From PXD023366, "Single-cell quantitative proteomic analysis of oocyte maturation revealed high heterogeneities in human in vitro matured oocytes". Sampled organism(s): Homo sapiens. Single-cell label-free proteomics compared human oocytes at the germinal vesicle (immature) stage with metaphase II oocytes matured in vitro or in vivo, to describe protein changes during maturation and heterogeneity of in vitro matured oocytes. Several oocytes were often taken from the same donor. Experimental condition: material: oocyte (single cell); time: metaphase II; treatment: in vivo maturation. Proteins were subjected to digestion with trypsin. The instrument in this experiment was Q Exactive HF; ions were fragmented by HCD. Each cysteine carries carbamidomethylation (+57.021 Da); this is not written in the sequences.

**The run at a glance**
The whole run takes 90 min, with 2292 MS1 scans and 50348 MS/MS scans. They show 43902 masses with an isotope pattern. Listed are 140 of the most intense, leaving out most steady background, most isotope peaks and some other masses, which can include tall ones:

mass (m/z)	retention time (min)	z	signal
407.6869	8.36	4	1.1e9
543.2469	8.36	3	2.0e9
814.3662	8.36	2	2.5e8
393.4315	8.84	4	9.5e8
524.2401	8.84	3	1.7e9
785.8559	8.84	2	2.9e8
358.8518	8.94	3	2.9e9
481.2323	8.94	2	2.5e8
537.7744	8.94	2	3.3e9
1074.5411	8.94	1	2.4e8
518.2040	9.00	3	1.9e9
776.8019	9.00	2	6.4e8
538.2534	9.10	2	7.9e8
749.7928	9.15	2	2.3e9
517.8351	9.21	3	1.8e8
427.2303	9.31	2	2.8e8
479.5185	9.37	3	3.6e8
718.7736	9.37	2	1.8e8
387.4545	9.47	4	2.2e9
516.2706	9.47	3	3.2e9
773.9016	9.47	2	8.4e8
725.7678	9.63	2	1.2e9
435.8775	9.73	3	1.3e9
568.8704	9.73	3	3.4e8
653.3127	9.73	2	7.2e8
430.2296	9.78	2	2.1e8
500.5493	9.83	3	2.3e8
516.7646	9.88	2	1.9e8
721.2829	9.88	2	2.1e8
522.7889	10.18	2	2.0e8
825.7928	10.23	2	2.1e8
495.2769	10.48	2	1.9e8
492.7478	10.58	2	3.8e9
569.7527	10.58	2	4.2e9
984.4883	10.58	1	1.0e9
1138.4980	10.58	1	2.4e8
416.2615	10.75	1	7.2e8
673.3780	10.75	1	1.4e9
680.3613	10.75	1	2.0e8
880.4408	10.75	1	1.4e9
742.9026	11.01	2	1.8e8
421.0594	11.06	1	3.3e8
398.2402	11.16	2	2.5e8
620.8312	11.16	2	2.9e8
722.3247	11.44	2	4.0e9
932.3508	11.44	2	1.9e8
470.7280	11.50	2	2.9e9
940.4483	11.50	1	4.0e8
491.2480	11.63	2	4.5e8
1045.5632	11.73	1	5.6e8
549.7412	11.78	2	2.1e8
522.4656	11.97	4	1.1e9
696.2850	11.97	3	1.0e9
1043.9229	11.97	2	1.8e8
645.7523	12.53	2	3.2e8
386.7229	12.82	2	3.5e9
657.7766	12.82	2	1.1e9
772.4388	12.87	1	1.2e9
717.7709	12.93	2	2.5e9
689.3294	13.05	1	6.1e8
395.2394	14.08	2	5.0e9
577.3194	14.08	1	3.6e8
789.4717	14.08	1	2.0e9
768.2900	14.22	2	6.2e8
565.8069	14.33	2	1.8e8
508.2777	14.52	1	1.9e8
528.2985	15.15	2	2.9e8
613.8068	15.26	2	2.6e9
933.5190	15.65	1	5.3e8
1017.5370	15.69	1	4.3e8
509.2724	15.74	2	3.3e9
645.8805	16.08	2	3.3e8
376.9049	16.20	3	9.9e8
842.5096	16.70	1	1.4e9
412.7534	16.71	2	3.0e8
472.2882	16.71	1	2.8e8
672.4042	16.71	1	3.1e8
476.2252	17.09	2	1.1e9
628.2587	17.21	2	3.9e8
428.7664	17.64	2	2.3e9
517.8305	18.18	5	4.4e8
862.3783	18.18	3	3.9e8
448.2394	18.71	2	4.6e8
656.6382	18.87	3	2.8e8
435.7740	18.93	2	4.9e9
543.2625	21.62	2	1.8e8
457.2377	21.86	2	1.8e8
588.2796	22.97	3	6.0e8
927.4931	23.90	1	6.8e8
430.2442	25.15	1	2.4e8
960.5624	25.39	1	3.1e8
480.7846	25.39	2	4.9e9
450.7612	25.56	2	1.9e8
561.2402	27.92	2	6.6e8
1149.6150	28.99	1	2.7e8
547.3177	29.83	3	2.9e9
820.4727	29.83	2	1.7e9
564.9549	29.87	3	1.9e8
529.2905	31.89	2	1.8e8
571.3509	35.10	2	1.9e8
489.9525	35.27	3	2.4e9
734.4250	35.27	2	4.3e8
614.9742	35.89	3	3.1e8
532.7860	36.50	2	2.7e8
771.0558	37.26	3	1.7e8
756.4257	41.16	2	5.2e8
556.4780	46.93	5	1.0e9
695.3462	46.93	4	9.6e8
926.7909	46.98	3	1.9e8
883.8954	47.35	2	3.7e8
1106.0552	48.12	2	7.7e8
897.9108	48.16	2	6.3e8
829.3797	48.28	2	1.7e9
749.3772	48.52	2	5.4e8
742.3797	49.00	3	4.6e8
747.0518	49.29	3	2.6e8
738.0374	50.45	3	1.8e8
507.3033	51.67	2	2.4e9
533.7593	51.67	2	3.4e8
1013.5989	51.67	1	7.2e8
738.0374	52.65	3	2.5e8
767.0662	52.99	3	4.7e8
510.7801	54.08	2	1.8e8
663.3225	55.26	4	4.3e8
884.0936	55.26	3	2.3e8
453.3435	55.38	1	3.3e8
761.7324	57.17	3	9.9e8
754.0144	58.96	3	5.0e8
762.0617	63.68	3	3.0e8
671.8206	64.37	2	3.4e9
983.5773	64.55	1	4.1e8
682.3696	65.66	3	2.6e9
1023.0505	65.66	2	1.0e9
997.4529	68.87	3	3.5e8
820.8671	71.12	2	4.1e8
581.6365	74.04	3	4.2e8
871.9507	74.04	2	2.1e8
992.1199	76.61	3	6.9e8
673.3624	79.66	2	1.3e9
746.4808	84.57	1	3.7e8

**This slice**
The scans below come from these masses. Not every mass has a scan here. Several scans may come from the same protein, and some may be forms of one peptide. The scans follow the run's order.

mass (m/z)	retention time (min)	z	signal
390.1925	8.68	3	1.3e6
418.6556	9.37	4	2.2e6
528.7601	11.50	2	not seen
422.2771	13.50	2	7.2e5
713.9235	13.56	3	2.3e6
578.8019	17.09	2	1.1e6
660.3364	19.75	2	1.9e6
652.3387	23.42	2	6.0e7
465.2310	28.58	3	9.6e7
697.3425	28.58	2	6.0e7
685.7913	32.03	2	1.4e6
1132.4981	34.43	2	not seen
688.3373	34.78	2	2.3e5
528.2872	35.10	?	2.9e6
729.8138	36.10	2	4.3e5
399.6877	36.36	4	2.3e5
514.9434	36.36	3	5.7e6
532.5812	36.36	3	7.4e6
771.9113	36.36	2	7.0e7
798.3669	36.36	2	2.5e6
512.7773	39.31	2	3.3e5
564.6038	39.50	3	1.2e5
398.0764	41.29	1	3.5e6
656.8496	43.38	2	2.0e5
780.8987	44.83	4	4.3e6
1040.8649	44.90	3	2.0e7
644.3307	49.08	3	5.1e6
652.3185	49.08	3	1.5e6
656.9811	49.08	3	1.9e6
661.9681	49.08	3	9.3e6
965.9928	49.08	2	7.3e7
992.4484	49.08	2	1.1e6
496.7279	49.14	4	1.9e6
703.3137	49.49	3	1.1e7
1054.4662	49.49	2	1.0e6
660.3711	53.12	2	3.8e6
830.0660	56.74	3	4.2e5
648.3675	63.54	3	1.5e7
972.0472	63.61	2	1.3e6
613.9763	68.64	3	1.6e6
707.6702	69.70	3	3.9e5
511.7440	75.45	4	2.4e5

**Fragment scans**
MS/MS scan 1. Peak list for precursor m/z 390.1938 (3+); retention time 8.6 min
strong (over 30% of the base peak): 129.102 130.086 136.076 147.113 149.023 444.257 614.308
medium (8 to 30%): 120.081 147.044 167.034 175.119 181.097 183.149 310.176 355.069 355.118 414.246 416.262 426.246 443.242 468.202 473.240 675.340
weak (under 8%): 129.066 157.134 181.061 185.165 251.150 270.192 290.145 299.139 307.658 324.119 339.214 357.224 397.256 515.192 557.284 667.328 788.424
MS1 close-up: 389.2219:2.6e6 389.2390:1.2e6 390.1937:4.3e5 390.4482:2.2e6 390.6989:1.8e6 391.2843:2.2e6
Likeliest peptide: GQ[Ammonia-loss]DPLADRGEK
Posterior probability: 0.40
Other possibilities: n/a
Source protein: Major vault protein (MVP, Q14764), if the peptide is right
Peak labels: 129.102 = y1-H2O | 130.086 = y1-NH3 | 147.113 = y1 | 443.242 = y8++ | 675.340 = y6 | 788.424 = y7

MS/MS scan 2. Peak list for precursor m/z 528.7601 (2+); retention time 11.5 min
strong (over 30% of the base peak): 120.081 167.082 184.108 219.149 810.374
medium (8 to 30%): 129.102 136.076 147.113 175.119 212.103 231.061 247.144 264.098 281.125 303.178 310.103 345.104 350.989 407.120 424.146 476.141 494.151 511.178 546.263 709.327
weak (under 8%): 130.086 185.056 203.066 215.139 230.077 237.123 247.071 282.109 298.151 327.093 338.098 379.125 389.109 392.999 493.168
Likeliest peptide: FVTYQDQR
Posterior probability: 0.99
Other possibilities: n/a
Source protein: Astacin-like metalloendopeptidase (ASTL, Q6HA08)
Peak labels: 120.081 = F immonium | 136.076 = Y immonium | 175.119 = y1 | 219.149 = a2 | 247.144 = b2 | 303.178 = y2 | 546.263 = y4 | 709.327 = y5 | 810.374 = y6

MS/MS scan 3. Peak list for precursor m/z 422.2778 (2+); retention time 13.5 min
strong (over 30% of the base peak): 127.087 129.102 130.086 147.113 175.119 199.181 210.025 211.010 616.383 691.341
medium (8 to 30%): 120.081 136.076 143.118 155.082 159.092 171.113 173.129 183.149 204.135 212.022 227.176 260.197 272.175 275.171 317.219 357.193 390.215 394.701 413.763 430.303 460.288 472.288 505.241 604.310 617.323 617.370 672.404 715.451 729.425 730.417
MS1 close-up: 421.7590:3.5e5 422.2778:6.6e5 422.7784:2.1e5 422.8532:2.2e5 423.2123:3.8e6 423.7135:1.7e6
Likeliest peptide: KVWIGIK
Posterior probability: 0.99
Other possibilities: n/a
Source protein: Vesicle-fusing ATPase (NSF, P46459)
Peak labels: 129.102 = y1-H2O | 130.086 = y1-NH3 | 147.113 = y1 | 159.092 = W immonium | 260.197 = y2 | 317.219 = y3 | 357.193 = int WIG | 413.763 = precursor-NH3++ | 430.303 = y4 | 616.383 = y5 | 715.451 = y6

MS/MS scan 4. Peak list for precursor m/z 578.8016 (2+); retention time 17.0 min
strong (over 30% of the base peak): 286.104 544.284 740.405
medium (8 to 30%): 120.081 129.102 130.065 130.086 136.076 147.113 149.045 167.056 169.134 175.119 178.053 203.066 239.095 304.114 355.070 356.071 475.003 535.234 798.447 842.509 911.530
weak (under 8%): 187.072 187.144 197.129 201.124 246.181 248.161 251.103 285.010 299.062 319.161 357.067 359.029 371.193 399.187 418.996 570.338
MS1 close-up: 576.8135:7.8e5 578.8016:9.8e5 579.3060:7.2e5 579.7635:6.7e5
Likeliest peptide: SDTLPVPSGQR
Posterior probability: 0.99
Other possibilities: n/a
Source protein: Probable inactive 1-aminocyclopropane-1-carboxylate synthase-like protein 2 (ACCSL, Q4AC99)
Peak labels: 169.134 = int PV-CO | 175.119 = y1 | 197.129 = int PV | 203.066 = b2 | 286.104 = b3-H2O | 304.114 = b3 | 399.187 = b4-H2O | 544.284 = y5 | 740.405 = y7

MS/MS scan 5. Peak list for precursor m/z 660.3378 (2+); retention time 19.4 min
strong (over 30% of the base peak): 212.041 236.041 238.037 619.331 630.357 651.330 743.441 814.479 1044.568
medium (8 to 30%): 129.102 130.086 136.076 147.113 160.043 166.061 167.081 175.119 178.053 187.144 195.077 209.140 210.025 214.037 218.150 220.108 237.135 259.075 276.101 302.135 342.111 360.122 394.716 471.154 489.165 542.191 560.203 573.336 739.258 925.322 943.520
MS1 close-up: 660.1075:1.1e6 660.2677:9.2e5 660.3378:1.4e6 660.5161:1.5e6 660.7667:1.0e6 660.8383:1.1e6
Likeliest peptide: QM[Oxidation]TEAIGPSTIR
Posterior probability: 0.99
Other possibilities: n/a
Source protein: Major vault protein (MVP, Q14764)
Peak labels: 175.119 = y1 | 259.075 = b2-NH3 | 276.101 = b2 | 302.135 = int TEA | 360.122 = b3-NH3 | 489.165 = b4-NH3 | 560.203 = b5-NH3 | 573.336 = y5 | 630.357 = y6 | 651.330 = precursor-H2O++ | 743.441 = y7 | 814.479 = y8 | 943.520 = y9 | 1044.568 = y10

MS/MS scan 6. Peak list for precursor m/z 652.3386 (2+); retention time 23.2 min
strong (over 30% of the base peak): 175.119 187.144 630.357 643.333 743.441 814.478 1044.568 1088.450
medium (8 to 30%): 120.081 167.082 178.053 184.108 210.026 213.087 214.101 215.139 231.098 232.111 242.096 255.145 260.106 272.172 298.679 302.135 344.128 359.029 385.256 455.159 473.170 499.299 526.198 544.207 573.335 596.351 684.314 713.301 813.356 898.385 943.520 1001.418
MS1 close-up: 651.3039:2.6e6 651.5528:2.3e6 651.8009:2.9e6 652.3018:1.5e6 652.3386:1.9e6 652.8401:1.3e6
Relative to scan 5, this peptide measures about 16.00 Da lighter. Recurring here: that scan's y1, y5, y6, y7, y8, y9 and y10. Shifted by that mass: that scan's b2 to 260.106.
Likeliest peptide: QMTEAIGPSTIR
Posterior probability: 0.99
Other possibilities: n/a
Source protein: Major vault protein (MVP, Q14764)
Peak labels: 175.119 = y1 | 187.144 = int TI-CO | 213.087 = int TE-H2O | 215.139 = int TI | 231.098 = int TE | 232.111 = a2 | 242.096 = b2-H2O | 260.106 = b2 | 302.135 = int TEA | 344.128 = b3-NH3 | 473.170 = b4-NH3 | 544.207 = b5-NH3 | 573.335 = y5 | 630.357 = y6 | 643.333 = precursor-H2O++ | 743.441 = y7 | 814.478 = y8 | 943.520 = y9 | 1044.568 = y10

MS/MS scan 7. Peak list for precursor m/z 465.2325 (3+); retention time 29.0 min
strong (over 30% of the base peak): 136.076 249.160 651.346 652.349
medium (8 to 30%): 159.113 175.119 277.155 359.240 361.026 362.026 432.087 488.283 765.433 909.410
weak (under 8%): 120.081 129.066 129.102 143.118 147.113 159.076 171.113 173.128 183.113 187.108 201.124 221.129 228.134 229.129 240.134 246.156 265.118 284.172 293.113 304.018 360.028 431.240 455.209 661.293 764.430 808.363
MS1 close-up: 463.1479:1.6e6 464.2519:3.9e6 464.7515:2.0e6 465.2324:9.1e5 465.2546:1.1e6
Likeliest peptide: GAVASVTFDDFHK
Posterior probability: 0.90
Other possibilities: n/a
Source protein: Major vault protein (MVP, Q14764)
Peak labels: 120.081 = F immonium | 129.066 = b2 | 129.102 = y1-H2O | 147.113 = y1 | 228.134 = b3 | 284.172 = y2 | 431.240 = y3 | 455.209 = y7++ | 661.293 = y5 | 808.363 = y6 | 909.410 = y7

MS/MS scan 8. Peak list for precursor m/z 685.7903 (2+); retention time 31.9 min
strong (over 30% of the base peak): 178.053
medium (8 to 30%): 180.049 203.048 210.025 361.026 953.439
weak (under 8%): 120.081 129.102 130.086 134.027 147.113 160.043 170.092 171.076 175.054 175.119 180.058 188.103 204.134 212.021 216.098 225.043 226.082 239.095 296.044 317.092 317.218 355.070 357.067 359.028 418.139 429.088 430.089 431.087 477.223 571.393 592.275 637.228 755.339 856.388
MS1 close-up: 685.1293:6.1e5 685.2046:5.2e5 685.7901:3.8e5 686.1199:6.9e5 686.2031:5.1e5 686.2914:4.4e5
Likeliest peptide: [Acetyl]-CNTPTYCDLGK
Posterior probability: 0.99
Other possibilities: n/a
Source protein: Non-selective voltage-gated ion channel VDAC3 (VDAC3, Q9Y277)
Peak labels: 129.102 = y1-H2O | 130.086 = y1-NH3 | 147.113 = y1 | 175.054 = a1 | 203.048 = b1 | 204.134 = y2 | 317.092 = b2 | 317.218 = y3 | 418.139 = b3 | 477.223 = y8++ | 592.275 = y5 | 637.228 = int PTYCD | 755.339 = y6 | 856.388 = y7 | 953.439 = y8

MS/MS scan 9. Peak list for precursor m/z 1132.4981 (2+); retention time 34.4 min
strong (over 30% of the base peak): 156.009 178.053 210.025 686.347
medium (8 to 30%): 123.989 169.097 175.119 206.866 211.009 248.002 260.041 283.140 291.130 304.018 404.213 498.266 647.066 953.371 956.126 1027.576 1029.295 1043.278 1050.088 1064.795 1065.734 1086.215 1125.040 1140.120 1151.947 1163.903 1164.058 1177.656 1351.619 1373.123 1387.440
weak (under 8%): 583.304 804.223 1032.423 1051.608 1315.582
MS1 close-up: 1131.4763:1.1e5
Likeliest peptide: not identified

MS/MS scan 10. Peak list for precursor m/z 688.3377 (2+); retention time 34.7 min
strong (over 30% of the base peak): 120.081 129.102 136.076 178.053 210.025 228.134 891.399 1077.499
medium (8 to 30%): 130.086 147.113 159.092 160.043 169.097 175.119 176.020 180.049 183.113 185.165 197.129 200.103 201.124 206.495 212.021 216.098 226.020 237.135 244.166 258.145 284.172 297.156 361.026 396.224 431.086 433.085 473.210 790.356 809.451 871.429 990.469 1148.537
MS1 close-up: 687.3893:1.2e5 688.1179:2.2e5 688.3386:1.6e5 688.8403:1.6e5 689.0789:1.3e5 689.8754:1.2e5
Likeliest peptide: GAVASVTFD[Dehydrated]DFHK
Posterior probability: 0.45
Other possibilities: GAVASVTFDD[Dehydrated]FHK (0.45)
The site of the modification is ambiguous.
Source protein: Major vault protein (MVP, Q14764)
Peak labels (best match): 120.081 = F immonium | 129.102 = y1-H2O | 130.086 = y1-NH3 | 147.113 = y1 | 228.134 = b3 | 258.145 = int VAS | 284.172 = y2 | 790.356 = y6 | 891.399 = y7 | 990.469 = y8 | 1077.499 = y9 | 1148.537 = y10

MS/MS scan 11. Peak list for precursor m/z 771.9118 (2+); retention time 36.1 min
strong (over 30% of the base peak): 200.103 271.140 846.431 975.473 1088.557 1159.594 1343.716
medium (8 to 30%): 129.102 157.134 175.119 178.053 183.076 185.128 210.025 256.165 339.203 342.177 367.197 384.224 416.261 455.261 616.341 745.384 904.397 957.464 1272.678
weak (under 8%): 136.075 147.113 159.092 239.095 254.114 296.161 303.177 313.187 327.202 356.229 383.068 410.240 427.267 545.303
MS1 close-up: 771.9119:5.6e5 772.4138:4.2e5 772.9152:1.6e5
Likeliest peptide: AQALAIETEAELQR
Posterior probability: 0.99
Other possibilities: n/a
Source protein: Major vault protein (MVP, Q14764)
Peak labels: 157.134 = int AL-CO | 175.119 = y1 | 183.076 = b2-NH3 | 185.128 = int AL | 200.103 = b2 | 254.114 = b3-NH3 | 256.165 = int ALA | 271.140 = b3 | 303.177 = y2 | 313.187 = int QAL | 356.229 = a4 | 367.197 = b4-NH3 | 384.224 = b4 | 416.261 = y3 | 427.267 = a5 | 455.261 = b5 | 545.303 = y4 | 616.341 = y5 | 745.384 = y6 | 846.431 = y7 | 957.464 = y8-H2O | 975.473 = y8 | 1088.557 = y9 | 1159.594 = y10 | 1272.678 = y11 | 1343.716 = y12

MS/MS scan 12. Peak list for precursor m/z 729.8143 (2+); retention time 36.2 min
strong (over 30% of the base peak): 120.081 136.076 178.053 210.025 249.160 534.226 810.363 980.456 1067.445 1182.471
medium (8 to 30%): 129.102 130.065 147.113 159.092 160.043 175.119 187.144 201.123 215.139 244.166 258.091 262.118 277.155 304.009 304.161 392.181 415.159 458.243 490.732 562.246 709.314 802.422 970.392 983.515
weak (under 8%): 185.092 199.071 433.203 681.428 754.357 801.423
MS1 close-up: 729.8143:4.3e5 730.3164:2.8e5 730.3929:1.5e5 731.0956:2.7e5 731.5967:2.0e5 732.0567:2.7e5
Likeliest peptide: YLDPCTFEEER
Posterior probability: 0.99
Other possibilities: n/a
Source protein: Probable inactive 1-aminocyclopropane-1-carboxylate synthase-like protein 2 (ACCSL, Q4AC99)
Peak labels: 120.081 = F immonium | 136.076 = Y immonium | 175.119 = y1 | 249.160 = a2 | 258.091 = int PC | 277.155 = b2 | 304.161 = y2 | 392.181 = b3 | 433.203 = y3 | 534.226 = y8++ | 562.246 = y4 | 709.314 = y5 | 810.363 = y6 | 970.392 = y7 | 1067.445 = y8 | 1182.471 = y9

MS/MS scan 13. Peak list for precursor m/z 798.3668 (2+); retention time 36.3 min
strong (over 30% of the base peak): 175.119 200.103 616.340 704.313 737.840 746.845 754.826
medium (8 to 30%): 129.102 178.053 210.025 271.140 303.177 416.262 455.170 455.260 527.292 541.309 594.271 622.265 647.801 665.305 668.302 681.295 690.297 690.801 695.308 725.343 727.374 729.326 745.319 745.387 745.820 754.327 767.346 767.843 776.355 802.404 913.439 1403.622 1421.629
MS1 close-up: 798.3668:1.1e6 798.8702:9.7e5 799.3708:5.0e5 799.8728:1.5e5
Against scan 11, this peptide measures about 52.91 Da heavier. Shared peaks include that scan's b2, b3, b5, y1, y2, y3, y5 and y6.
Likeliest peptide: AQALAIETEAELQR, carrying an iron(III) ion in place of three protons (+52.911 Da) at an undetermined site
Posterior probability: 0.90
Other possibilities: n/a
Source protein: Major vault protein (MVP, Q14764)
Peak labels: 175.119 = y1 | 200.103 = b2 | 271.140 = b3 | 303.177 = y2 | 416.262 = y3 | 455.260 = b5 | 527.292 = y4-H2O | 616.340 = y5 | 690.297 = y12-NH3++ | 690.801 = y12-NH3++ M+1 | 727.374 = y6-H2O | 745.387 = y6 | 754.327 = y13-NH3++ | 754.826 = y13-NH3++ M+1

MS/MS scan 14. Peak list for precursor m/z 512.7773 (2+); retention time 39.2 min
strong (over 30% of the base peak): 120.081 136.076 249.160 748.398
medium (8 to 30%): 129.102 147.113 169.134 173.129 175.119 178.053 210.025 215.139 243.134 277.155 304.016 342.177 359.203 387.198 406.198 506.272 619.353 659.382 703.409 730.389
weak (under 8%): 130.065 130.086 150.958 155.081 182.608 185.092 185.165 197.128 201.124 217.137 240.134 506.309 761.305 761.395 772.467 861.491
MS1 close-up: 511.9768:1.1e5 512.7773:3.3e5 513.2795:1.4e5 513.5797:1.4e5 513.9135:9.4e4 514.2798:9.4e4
Likeliest peptide: YIEIFPSR
Posterior probability: 0.99
Other possibilities: n/a
Source protein: G-rich sequence factor 1 (GRSF1, Q12849)
Peak labels: 120.081 = F immonium | 136.076 = Y immonium | 175.119 = y1 | 185.092 = int PS | 215.139 = int IE-CO | 243.134 = int IE | 249.160 = a2 | 277.155 = b2 | 342.177 = y3-NH3 | 359.203 = y3 | 406.198 = b3 | 506.272 = y4 | 619.353 = y5 | 730.389 = y6-H2O | 748.398 = y6

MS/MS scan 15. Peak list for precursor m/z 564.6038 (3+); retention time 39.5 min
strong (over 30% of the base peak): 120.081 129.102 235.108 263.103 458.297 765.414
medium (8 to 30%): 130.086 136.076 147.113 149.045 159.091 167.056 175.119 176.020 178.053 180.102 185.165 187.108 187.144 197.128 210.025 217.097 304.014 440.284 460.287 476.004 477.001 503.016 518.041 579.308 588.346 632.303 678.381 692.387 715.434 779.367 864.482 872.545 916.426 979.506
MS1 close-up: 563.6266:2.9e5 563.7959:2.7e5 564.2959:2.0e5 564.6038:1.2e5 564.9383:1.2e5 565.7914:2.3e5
Likeliest peptide: QLAYNWHFEVNDR
Posterior probability: 0.75
Other possibilities: n/a
Source protein: Major vault protein (MVP, Q14764), if the peptide is right
Peak labels: 120.081 = F immonium | 136.076 = Y immonium | 159.091 = W immonium | 175.119 = y1 | 632.303 = y5 | 779.367 = y6 | 916.426 = y7

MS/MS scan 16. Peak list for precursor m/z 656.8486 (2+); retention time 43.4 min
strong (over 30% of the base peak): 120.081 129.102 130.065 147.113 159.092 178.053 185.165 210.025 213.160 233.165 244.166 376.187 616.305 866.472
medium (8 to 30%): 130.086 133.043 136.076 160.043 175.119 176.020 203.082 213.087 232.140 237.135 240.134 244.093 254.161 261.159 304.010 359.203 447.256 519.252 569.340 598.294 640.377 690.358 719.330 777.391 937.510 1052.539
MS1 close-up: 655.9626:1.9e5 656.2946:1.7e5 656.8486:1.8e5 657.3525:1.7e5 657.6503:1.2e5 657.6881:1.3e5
Likeliest peptide: LFDAPEAPLPSR
Posterior probability: 0.99
Other possibilities: n/a
Source protein: Serine/threonine-protein kinase mTOR (MTOR, P42345)
Peak labels: 120.081 = F immonium | 175.119 = y1 | 233.165 = a2 | 261.159 = b2 | 359.203 = y3 | 376.187 = b3 | 569.340 = y5 | 640.377 = y6 | 866.472 = y8 | 937.510 = y9 | 1052.539 = y10

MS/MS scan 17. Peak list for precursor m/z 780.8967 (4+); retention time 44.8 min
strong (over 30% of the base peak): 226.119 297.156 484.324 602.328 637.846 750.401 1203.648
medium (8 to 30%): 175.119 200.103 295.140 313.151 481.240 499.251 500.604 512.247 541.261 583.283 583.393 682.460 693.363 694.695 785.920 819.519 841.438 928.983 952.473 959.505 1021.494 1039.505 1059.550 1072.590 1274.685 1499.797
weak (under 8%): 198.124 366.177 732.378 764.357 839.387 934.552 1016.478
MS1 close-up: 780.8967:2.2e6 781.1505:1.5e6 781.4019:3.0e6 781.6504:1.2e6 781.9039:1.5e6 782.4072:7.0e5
Likeliest peptide: VASGPSPGEGISPQSAQAPQAPGDN[Deamidated]HVVPVLR
Posterior probability: 0.90
Other possibilities: n/a
Source protein: Major vault protein (MVP, Q14764)
Peak labels: 175.119 = y1 | 198.124 = int PQ-CO | 200.103 = int AQ | 226.119 = int PQ | 295.140 = int SPQ-H2O | 297.156 = b4-H2O | 313.151 = int SPQ | 481.240 = b6-H2O | 484.324 = y4 | 499.251 = b6 | 500.604 = y14+++ | 512.247 = int PQSAQ | 541.261 = int PGEGIS | 583.283 = int PQSAQA | 583.393 = y5 | 602.328 = y11++ | 637.846 = y12++ | 682.460 = y6 | 693.363 = y13-NH3++ | 694.695 = y20+++ | 750.401 = y14++ | 764.357 = b9-H2O | 785.920 = y15++ | 819.519 = y7 | 839.387 = b10 | 841.438 = y16-NH3++ | 928.983 = y18++ | 934.552 = y8 | 952.473 = b11 | 1021.494 = b12-H2O | 1039.505 = b12 | 1203.648 = y11 | 1274.685 = y12 | 1499.797 = y14

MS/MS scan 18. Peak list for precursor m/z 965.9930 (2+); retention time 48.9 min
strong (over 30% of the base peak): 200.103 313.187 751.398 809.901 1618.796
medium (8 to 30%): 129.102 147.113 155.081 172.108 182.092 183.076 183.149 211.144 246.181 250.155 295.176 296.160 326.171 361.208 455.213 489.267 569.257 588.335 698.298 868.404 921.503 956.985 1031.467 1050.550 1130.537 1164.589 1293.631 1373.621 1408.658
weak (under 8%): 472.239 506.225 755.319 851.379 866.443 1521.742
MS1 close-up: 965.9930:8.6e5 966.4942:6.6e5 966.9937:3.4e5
Likeliest peptide: QAIPLDENEGIYVQDVK
Posterior probability: 0.99
Other possibilities: n/a
Source protein: Major vault protein (MVP, Q14764)
Peak labels: 129.102 = y1-H2O | 147.113 = y1 | 172.108 = a2 | 182.092 = b2-H2O | 183.076 = b2-NH3 | 183.149 = int IP-CO | 200.103 = b2 | 211.144 = int IP | 246.181 = y2 | 295.176 = b3-H2O | 296.160 = b3-NH3 | 313.187 = b3 | 326.171 = int PLD | 361.208 = y3 | 455.213 = int PLDE | 472.239 = y4-NH3 | 489.267 = y4 | 506.225 = int YVQD | 569.257 = int PLDEN | 588.335 = y5 | 698.298 = int PLDENE | 751.398 = y6 | 809.901 = y14++ | 866.443 = y15++ | 921.503 = y8 | 956.985 = precursor-H2O++ | 1050.550 = y9 | 1164.589 = y10 | 1293.631 = y11 | 1408.658 = y12 | 1521.742 = y13 | 1618.796 = y14

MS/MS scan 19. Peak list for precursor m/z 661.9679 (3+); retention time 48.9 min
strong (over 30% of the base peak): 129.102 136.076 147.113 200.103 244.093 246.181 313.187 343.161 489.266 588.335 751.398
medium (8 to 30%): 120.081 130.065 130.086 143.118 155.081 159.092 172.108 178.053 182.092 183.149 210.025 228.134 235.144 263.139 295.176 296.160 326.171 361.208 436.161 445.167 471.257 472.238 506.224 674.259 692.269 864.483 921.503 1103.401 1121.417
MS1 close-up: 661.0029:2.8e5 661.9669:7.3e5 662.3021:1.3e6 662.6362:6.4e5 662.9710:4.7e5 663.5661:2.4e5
Relative to scan 18, this peptide measures about 52.91 Da heavier. Shared peaks include that scan's b3, y1, y2, y3, y4, y5, y6 and y8.
Likeliest peptide: QAIPLDENEGIYVQDVK, carrying an iron(III) ion in place of three protons (+52.911 Da) at an undetermined site
Posterior probability: 0.90
Other possibilities: n/a
Source protein: Major vault protein (MVP, Q14764)
Peak labels: 129.102 = y1-H2O | 130.086 = y1-NH3 | 136.076 = Y immonium | 147.113 = y1 | 172.108 = a2 | 182.092 = b2-H2O | 200.103 = b2 | 228.134 = int VQ | 235.144 = int YV-CO | 244.093 = int EN | 246.181 = y2 | 263.139 = int YV | 295.176 = b3-H2O | 296.160 = b3-NH3 | 313.187 = b3 | 343.161 = int VQD | 361.208 = y3 | 471.257 = y4-H2O | 472.238 = y4-NH3 | 489.266 = y4 | 506.224 = int YVQD | 588.335 = y5 | 751.398 = y6 | 864.483 = y7 | 921.503 = y8

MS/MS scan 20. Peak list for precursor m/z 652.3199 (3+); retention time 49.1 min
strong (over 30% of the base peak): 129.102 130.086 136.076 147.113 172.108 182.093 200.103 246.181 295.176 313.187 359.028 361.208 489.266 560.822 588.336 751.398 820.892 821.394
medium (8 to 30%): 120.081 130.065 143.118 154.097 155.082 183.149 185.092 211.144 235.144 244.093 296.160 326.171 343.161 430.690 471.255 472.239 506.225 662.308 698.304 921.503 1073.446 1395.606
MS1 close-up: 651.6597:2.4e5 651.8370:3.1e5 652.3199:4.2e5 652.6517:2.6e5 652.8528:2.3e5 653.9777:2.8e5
Against scan 18, this peptide measures about 23.97 Da heavier. Recurring here: that scan's b3, y1, y2, y3, y4, y5, y6 and y8.
Likeliest peptide: QAIPLDENEGIYVQDVK with an aluminium ion in place of three protons (+23.958 Da) (unlocalised)
Posterior probability: 0.90
Other possibilities: n/a
Source protein: Major vault protein (MVP, Q14764)
Peak labels: 129.102 = y1-H2O | 130.086 = y1-NH3 | 136.076 = Y immonium | 147.113 = y1 | 172.108 = a2 | 182.093 = b2-H2O | 183.149 = int IP-CO | 200.103 = b2 | 211.144 = int IP | 244.093 = int EN | 246.181 = y2 | 295.176 = b3-H2O | 296.160 = b3-NH3 | 313.187 = b3 | 343.161 = int VQD | 361.208 = y3 | 471.255 = y4-H2O | 472.239 = y4-NH3 | 489.266 = y4 | 506.225 = int YVQD | 588.336 = y5 | 662.308 = b6 | 751.398 = y6 | 921.503 = y8 | 1073.446 = b10-H2O

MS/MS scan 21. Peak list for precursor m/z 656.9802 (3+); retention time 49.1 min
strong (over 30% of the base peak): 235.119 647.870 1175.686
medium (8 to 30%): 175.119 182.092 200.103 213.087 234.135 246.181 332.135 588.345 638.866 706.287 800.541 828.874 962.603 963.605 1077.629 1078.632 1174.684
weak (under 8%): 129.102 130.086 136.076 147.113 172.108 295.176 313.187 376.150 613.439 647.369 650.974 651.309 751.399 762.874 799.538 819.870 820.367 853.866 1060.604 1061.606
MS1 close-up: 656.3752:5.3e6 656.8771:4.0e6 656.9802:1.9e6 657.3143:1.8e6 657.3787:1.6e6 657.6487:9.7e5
Likeliest peptide: QAIPLDENEGIYVQDVK, carrying a calcium ion in place of two protons (+37.947 Da) at an undetermined site
Posterior probability: 0.40
Other possibilities: n/a
Source protein: Major vault protein (MVP, Q14764), if the peptide is right
Peak labels: 129.102 = y1-H2O | 130.086 = y1-NH3 | 136.076 = Y immonium | 147.113 = y1 | 172.108 = a2 | 182.092 = b2-H2O | 200.103 = b2 | 246.181 = y2 | 295.176 = b3-H2O | 313.187 = b3 | 650.974 = precursor-H2O+++ | 651.309 = precursor-NH3+++ | 751.399 = y6 | 819.870 = y14-H2O++ | 820.367 = y14-NH3++ | 828.874 = y14++

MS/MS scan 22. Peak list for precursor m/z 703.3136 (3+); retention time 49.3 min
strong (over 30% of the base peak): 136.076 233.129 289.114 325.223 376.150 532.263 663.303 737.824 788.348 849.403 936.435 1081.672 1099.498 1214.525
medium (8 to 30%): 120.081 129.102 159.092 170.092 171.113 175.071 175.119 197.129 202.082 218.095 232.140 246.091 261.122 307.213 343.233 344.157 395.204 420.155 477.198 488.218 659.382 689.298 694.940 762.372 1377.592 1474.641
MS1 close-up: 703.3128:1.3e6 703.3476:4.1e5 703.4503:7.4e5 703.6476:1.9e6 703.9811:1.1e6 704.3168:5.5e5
Likeliest peptide: SSNMLTPYDYSSVMHYGR
Posterior probability: 0.99
Other possibilities: n/a
Source protein: Astacin-like metalloendopeptidase (ASTL, Q6HA08)
Peak labels: 136.076 = Y immonium | 175.071 = b2 | 175.119 = y1 | 202.082 = int SN | 218.095 = int NM-CO | 232.140 = y2 | 246.091 = int NM | 261.122 = a3 | 289.114 = b3 | 376.150 = int PYD | 395.204 = y3 | 420.155 = b4 | 477.198 = int TPYD | 532.263 = y4 | 663.303 = y5 | 689.298 = y11++ | 737.824 = y12++ | 762.372 = y6 | 788.348 = y13++ | 849.403 = y7 | 936.435 = y8 | 1099.498 = y9 | 1214.525 = y10 | 1377.592 = y11 | 1474.641 = y12

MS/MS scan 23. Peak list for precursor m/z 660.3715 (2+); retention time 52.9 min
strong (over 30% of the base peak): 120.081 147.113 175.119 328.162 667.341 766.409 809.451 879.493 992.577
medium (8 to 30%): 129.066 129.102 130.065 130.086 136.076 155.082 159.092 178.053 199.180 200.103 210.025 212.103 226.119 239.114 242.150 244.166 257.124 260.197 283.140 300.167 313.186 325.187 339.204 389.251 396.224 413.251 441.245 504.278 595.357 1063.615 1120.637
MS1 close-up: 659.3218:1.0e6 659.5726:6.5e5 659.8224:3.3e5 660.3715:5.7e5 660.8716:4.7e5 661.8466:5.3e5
Likeliest peptide: GAAGALLVYDITR
Posterior probability: 0.99
Other possibilities: n/a
Source protein: Ras-related protein Rab-2A (RAB2A, P61019) (or a close relative)
Peak labels: 129.066 = b2 | 136.076 = Y immonium | 175.119 = y1 | 200.103 = b3 | 239.114 = b4-H2O | 242.150 = int GAL | 257.124 = b4 | 300.167 = a5 | 313.186 = int AGAL | 328.162 = b5 | 389.251 = y3 | 413.251 = a6 | 441.245 = b6 | 504.278 = y4 | 667.341 = y5 | 766.409 = y6 | 879.493 = y7 | 992.577 = y8 | 1063.615 = y9 | 1120.637 = y10

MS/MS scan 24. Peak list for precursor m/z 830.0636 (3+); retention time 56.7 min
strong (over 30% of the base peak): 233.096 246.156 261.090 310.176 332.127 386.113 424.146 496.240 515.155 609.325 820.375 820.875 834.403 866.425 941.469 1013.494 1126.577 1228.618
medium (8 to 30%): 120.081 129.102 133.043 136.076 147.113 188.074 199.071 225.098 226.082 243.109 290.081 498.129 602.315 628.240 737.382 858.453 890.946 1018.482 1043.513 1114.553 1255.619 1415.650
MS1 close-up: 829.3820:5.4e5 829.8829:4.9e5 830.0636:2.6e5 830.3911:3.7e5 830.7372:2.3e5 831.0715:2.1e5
Likeliest peptide: MEAAGFTISGASHPICPVMLGDAR
Posterior probability: 0.90
Other possibilities: n/a
Source protein: 2-amino-3-ketobutyrate coenzyme A ligase, mitochondrial (GCAT, O75600)
Peak labels: 120.081 = F immonium | 133.043 = C(cam) immonium | 233.096 = a2 | 246.156 = y2 | 261.090 = b2 | 332.127 = b3 | 834.403 = y16++ | 858.453 = y8 | 890.946 = y17++ | 941.469 = y18++ | 1018.482 = y9 | 1043.513 = y20++ | 1114.553 = y22++ | 1228.618 = y11
Likely co-fragmented peptide: QNCELFEQLGEYK, 2+, precursor 829.38. Ions: 147.113 = y1 | 243.109 = b2 | 310.176 = y2 | 496.240 = y4 | 609.325 = y5 | 737.382 = y6 | 866.425 = y7 | 1013.494 = y8 | 1126.577 = y9 | 1255.619 = y10 | 1415.650 = y11

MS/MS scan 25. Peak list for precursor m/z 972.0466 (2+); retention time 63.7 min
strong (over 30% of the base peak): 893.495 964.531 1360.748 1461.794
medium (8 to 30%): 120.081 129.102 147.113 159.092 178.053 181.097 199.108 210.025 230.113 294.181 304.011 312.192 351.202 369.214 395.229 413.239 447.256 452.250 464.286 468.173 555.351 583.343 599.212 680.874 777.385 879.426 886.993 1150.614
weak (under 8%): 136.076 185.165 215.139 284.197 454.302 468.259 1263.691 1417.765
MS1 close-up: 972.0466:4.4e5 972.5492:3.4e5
Likeliest peptide: GLPTITPLWAPSVHIGQR
Posterior probability: 0.90
Other possibilities: n/a
Source protein: Astacin-like metalloendopeptidase (ASTL, Q6HA08)
Peak labels: 159.092 = W immonium | 181.097 = int PT-H2O | 199.108 = int PT | 215.139 = int TI | 294.181 = int LPT-H2O | 312.192 = int LPT | 351.202 = b4-H2O | 369.214 = b4 | 413.239 = int PTIT | 464.286 = b5-H2O | 468.259 = int PLWA | 555.351 = a6 | 583.343 = b6 | 680.874 = y12++ | 886.993 = y16++ | 893.495 = y8 | 964.531 = y9 | 1150.614 = y10 | 1263.691 = y11 | 1360.748 = y12 | 1461.794 = y13

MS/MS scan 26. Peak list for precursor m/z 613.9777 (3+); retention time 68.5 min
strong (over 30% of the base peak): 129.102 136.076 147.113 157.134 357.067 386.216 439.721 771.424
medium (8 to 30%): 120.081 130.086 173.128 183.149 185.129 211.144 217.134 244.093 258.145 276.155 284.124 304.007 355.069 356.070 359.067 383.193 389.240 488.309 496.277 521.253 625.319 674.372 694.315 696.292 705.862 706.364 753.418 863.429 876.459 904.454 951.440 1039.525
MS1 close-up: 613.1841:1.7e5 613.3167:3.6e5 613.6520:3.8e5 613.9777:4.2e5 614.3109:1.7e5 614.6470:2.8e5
Likeliest peptide: LAQDPFPLYPGEVLEK + an aluminium ion in place of three protons (+23.958 Da) (site open)
Posterior probability: 0.90
Other possibilities: n/a
Source protein: Major vault protein (MVP, Q14764)
Peak labels: 120.081 = F immonium | 129.102 = y1-H2O | 130.086 = y1-NH3 | 136.076 = Y immonium | 147.113 = y1 | 157.134 = a2 | 183.149 = int PL-CO | 185.129 = b2 | 211.144 = int PL | 258.145 = y2-H2O | 276.155 = y2 | 284.124 = int PGE | 383.193 = int PGEV | 386.216 = y7++ | 389.240 = y3 | 488.309 = y4 | 496.277 = int PGEVL | 625.319 = int PGEVLE | 674.372 = y6 | 696.292 = b6 | 753.418 = y7-H2O | 771.424 = y7

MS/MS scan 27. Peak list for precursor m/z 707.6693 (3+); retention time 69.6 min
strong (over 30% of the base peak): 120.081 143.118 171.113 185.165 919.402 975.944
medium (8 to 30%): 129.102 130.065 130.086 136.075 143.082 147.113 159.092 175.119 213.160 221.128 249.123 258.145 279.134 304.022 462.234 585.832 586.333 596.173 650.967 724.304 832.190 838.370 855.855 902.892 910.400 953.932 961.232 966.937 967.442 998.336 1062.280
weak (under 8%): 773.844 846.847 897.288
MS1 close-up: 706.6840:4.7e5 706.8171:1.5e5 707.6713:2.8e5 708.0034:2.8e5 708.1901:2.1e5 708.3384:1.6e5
Likeliest peptide: AVIGSTYMLTQDEVLWEK with a calcium ion in place of two protons (+37.947 Da); the site is not settled
Posterior probability: 0.40
Other possibilities: n/a
Source protein: Major vault protein (MVP, Q14764), if the peptide is right
Peak labels: 129.102 = y1-H2O | 130.086 = y1-NH3 | 136.075 = Y immonium | 143.118 = a2 | 147.113 = y1 | 159.092 = W immonium | 171.113 = b2 | 185.165 = int VI-CO | 213.160 = int VI | 258.145 = y2-H2O | 462.234 = y3 | 650.967 = y16+++ | 838.370 = y13-H2O++ | 910.400 = y15-H2O++ | 919.402 = y15++ | 966.937 = y16-H2O++ | 967.442 = y16-H2O++ M+1 | 975.944 = y16++

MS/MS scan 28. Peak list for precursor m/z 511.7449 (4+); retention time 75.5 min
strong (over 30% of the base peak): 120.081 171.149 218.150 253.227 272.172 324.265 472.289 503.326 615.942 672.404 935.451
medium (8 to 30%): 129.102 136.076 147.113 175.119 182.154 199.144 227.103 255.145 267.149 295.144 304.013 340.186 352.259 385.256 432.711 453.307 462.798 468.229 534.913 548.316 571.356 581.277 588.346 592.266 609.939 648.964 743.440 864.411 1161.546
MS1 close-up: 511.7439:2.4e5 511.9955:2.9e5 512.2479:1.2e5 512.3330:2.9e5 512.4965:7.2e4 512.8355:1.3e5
Likeliest peptide: VVAGDEWLFEGPGTYIPR with a potassium ion in place of a proton (+37.956 Da) (unlocalised)
Posterior probability: 0.40
Other possibilities: n/a
Source protein: Major vault protein (MVP, Q14764), if the peptide is right
Peak labels: 120.081 = F immonium | 136.076 = Y immonium | 171.149 = a2 | 175.119 = y1 | 199.144 = b2 | 255.145 = y2-NH3 | 272.172 = y2 | 385.256 = y3 | 548.316 = y4

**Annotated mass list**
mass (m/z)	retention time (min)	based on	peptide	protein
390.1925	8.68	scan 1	GQ[Ammonia-loss]DPLADRGEK (only a guess)	MVP, if the peptide is right
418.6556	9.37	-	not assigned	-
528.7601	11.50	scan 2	FVTYQDQR	ASTL
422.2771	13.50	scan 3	KVWIGIK	NSF
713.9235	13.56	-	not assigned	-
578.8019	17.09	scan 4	SDTLPVPSGQR	ACCSL
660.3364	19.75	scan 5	QM[Oxidation]TEAIGPSTIR	MVP
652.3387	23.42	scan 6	QMTEAIGPSTIR	MVP
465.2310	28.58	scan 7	GAVASVTFDDFHK	MVP
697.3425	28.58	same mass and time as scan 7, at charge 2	GAVASVTFDDFHK	MVP
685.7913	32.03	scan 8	[Acetyl]-CNTPTYCDLGK	VDAC3
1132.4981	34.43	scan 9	not assigned	-
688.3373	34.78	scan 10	GAVASVTFD[Dehydrated]DFHK (site uncertain)	MVP
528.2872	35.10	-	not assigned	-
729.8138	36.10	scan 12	YLDPCTFEEER	ACCSL
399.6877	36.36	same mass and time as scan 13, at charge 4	AQALAIETEAELQR + an iron(III) ion in place of three protons (+52.911 Da) (site open)	MVP
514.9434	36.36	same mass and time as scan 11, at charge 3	AQALAIETEAELQR	MVP
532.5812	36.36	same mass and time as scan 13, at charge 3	AQALAIETEAELQR + an iron(III) ion in place of three protons (+52.911 Da) (site open)	MVP
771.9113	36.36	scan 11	AQALAIETEAELQR	MVP
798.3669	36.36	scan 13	AQALAIETEAELQR, carrying an iron(III) ion in place of three protons (+52.911 Da) at an undetermined site	MVP
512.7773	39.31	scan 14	YIEIFPSR	GRSF1
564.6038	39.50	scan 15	QLAYNWHFEVNDR (uncertain)	MVP, if the peptide is right
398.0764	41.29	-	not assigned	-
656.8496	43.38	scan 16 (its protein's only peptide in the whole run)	LFDAPEAPLPSR	MTOR (rests on one peptide)
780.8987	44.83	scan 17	VASGPSPGEGISPQSAQAPQAPGDN[Deamidated]HVVPVLR	MVP
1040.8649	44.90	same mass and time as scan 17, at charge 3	VASGPSPGEGISPQSAQAPQAPGDN[Deamidated]HVVPVLR	MVP
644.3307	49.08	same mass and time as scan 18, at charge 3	QAIPLDENEGIYVQDVK	MVP
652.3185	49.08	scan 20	QAIPLDENEGIYVQDVK with an aluminium ion in place of three protons (+23.958 Da); the site is not settled	MVP
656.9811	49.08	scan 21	QAIPLDENEGIYVQDVK and a calcium ion in place of two protons (+37.947 Da), position not fixed by the fragments (only a guess)	MVP, if the peptide is right
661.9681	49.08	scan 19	QAIPLDENEGIYVQDVK plus an iron(III) ion in place of three protons (+52.911 Da), site not determined	MVP
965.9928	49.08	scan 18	QAIPLDENEGIYVQDVK	MVP
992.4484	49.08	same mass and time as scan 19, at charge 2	QAIPLDENEGIYVQDVK plus an iron(III) ion in place of three protons (+52.911 Da), site not determined	MVP
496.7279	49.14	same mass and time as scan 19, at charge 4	QAIPLDENEGIYVQDVK with an iron(III) ion in place of three protons (+52.911 Da); the site is not settled	MVP
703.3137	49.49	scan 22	SSNMLTPYDYSSVMHYGR	ASTL
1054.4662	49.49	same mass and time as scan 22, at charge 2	SSNMLTPYDYSSVMHYGR	ASTL
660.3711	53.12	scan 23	GAAGALLVYDITR	RAB2A (or a close relative)
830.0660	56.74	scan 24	MEAAGFTISGASHPICPVMLGDAR	GCAT
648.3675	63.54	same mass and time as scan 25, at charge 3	GLPTITPLWAPSVHIGQR	ASTL
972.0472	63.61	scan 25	GLPTITPLWAPSVHIGQR	ASTL
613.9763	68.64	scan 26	LAQDPFPLYPGEVLEK with an aluminium ion in place of three protons (+23.958 Da); the site is not settled	MVP
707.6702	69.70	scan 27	AVIGSTYMLTQDEVLWEK, carrying a calcium ion in place of two protons (+37.947 Da) at an undetermined site (only a guess)	MVP, if the peptide is right
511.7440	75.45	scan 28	VVAGDEWLFEGPGTYIPR with a potassium ion in place of a proton (+37.956 Da) (unlocalised) (only a guess)	MVP, if the peptide is right

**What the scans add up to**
- Scans 2, 22 and 25: 3 peptides of Astacin-like metalloendopeptidase (ASTL, Q6HA08). These scans cover residues 135-142, 223-240 and 247-264 of its 431 residues.
- Scans 4 and 12: 2 peptides of Probable inactive 1-aminocyclopropane-1-carboxylate synthase-like protein 2 (ACCSL, Q4AC99). These scans cover residues 5-15 and 491-501 of its 568 residues.
- Scans 5, 6, 7, 10, 11, 13, 17, 18, 19, 20 and 26: 6 peptides of Major vault protein (MVP, Q14764). These scans cover residues 92-107, 378-394, 581-593, 748-761, 797-808 and 862-893 of its 893 residues. Scans 1, 15, 21, 27 and 28 may belong here too.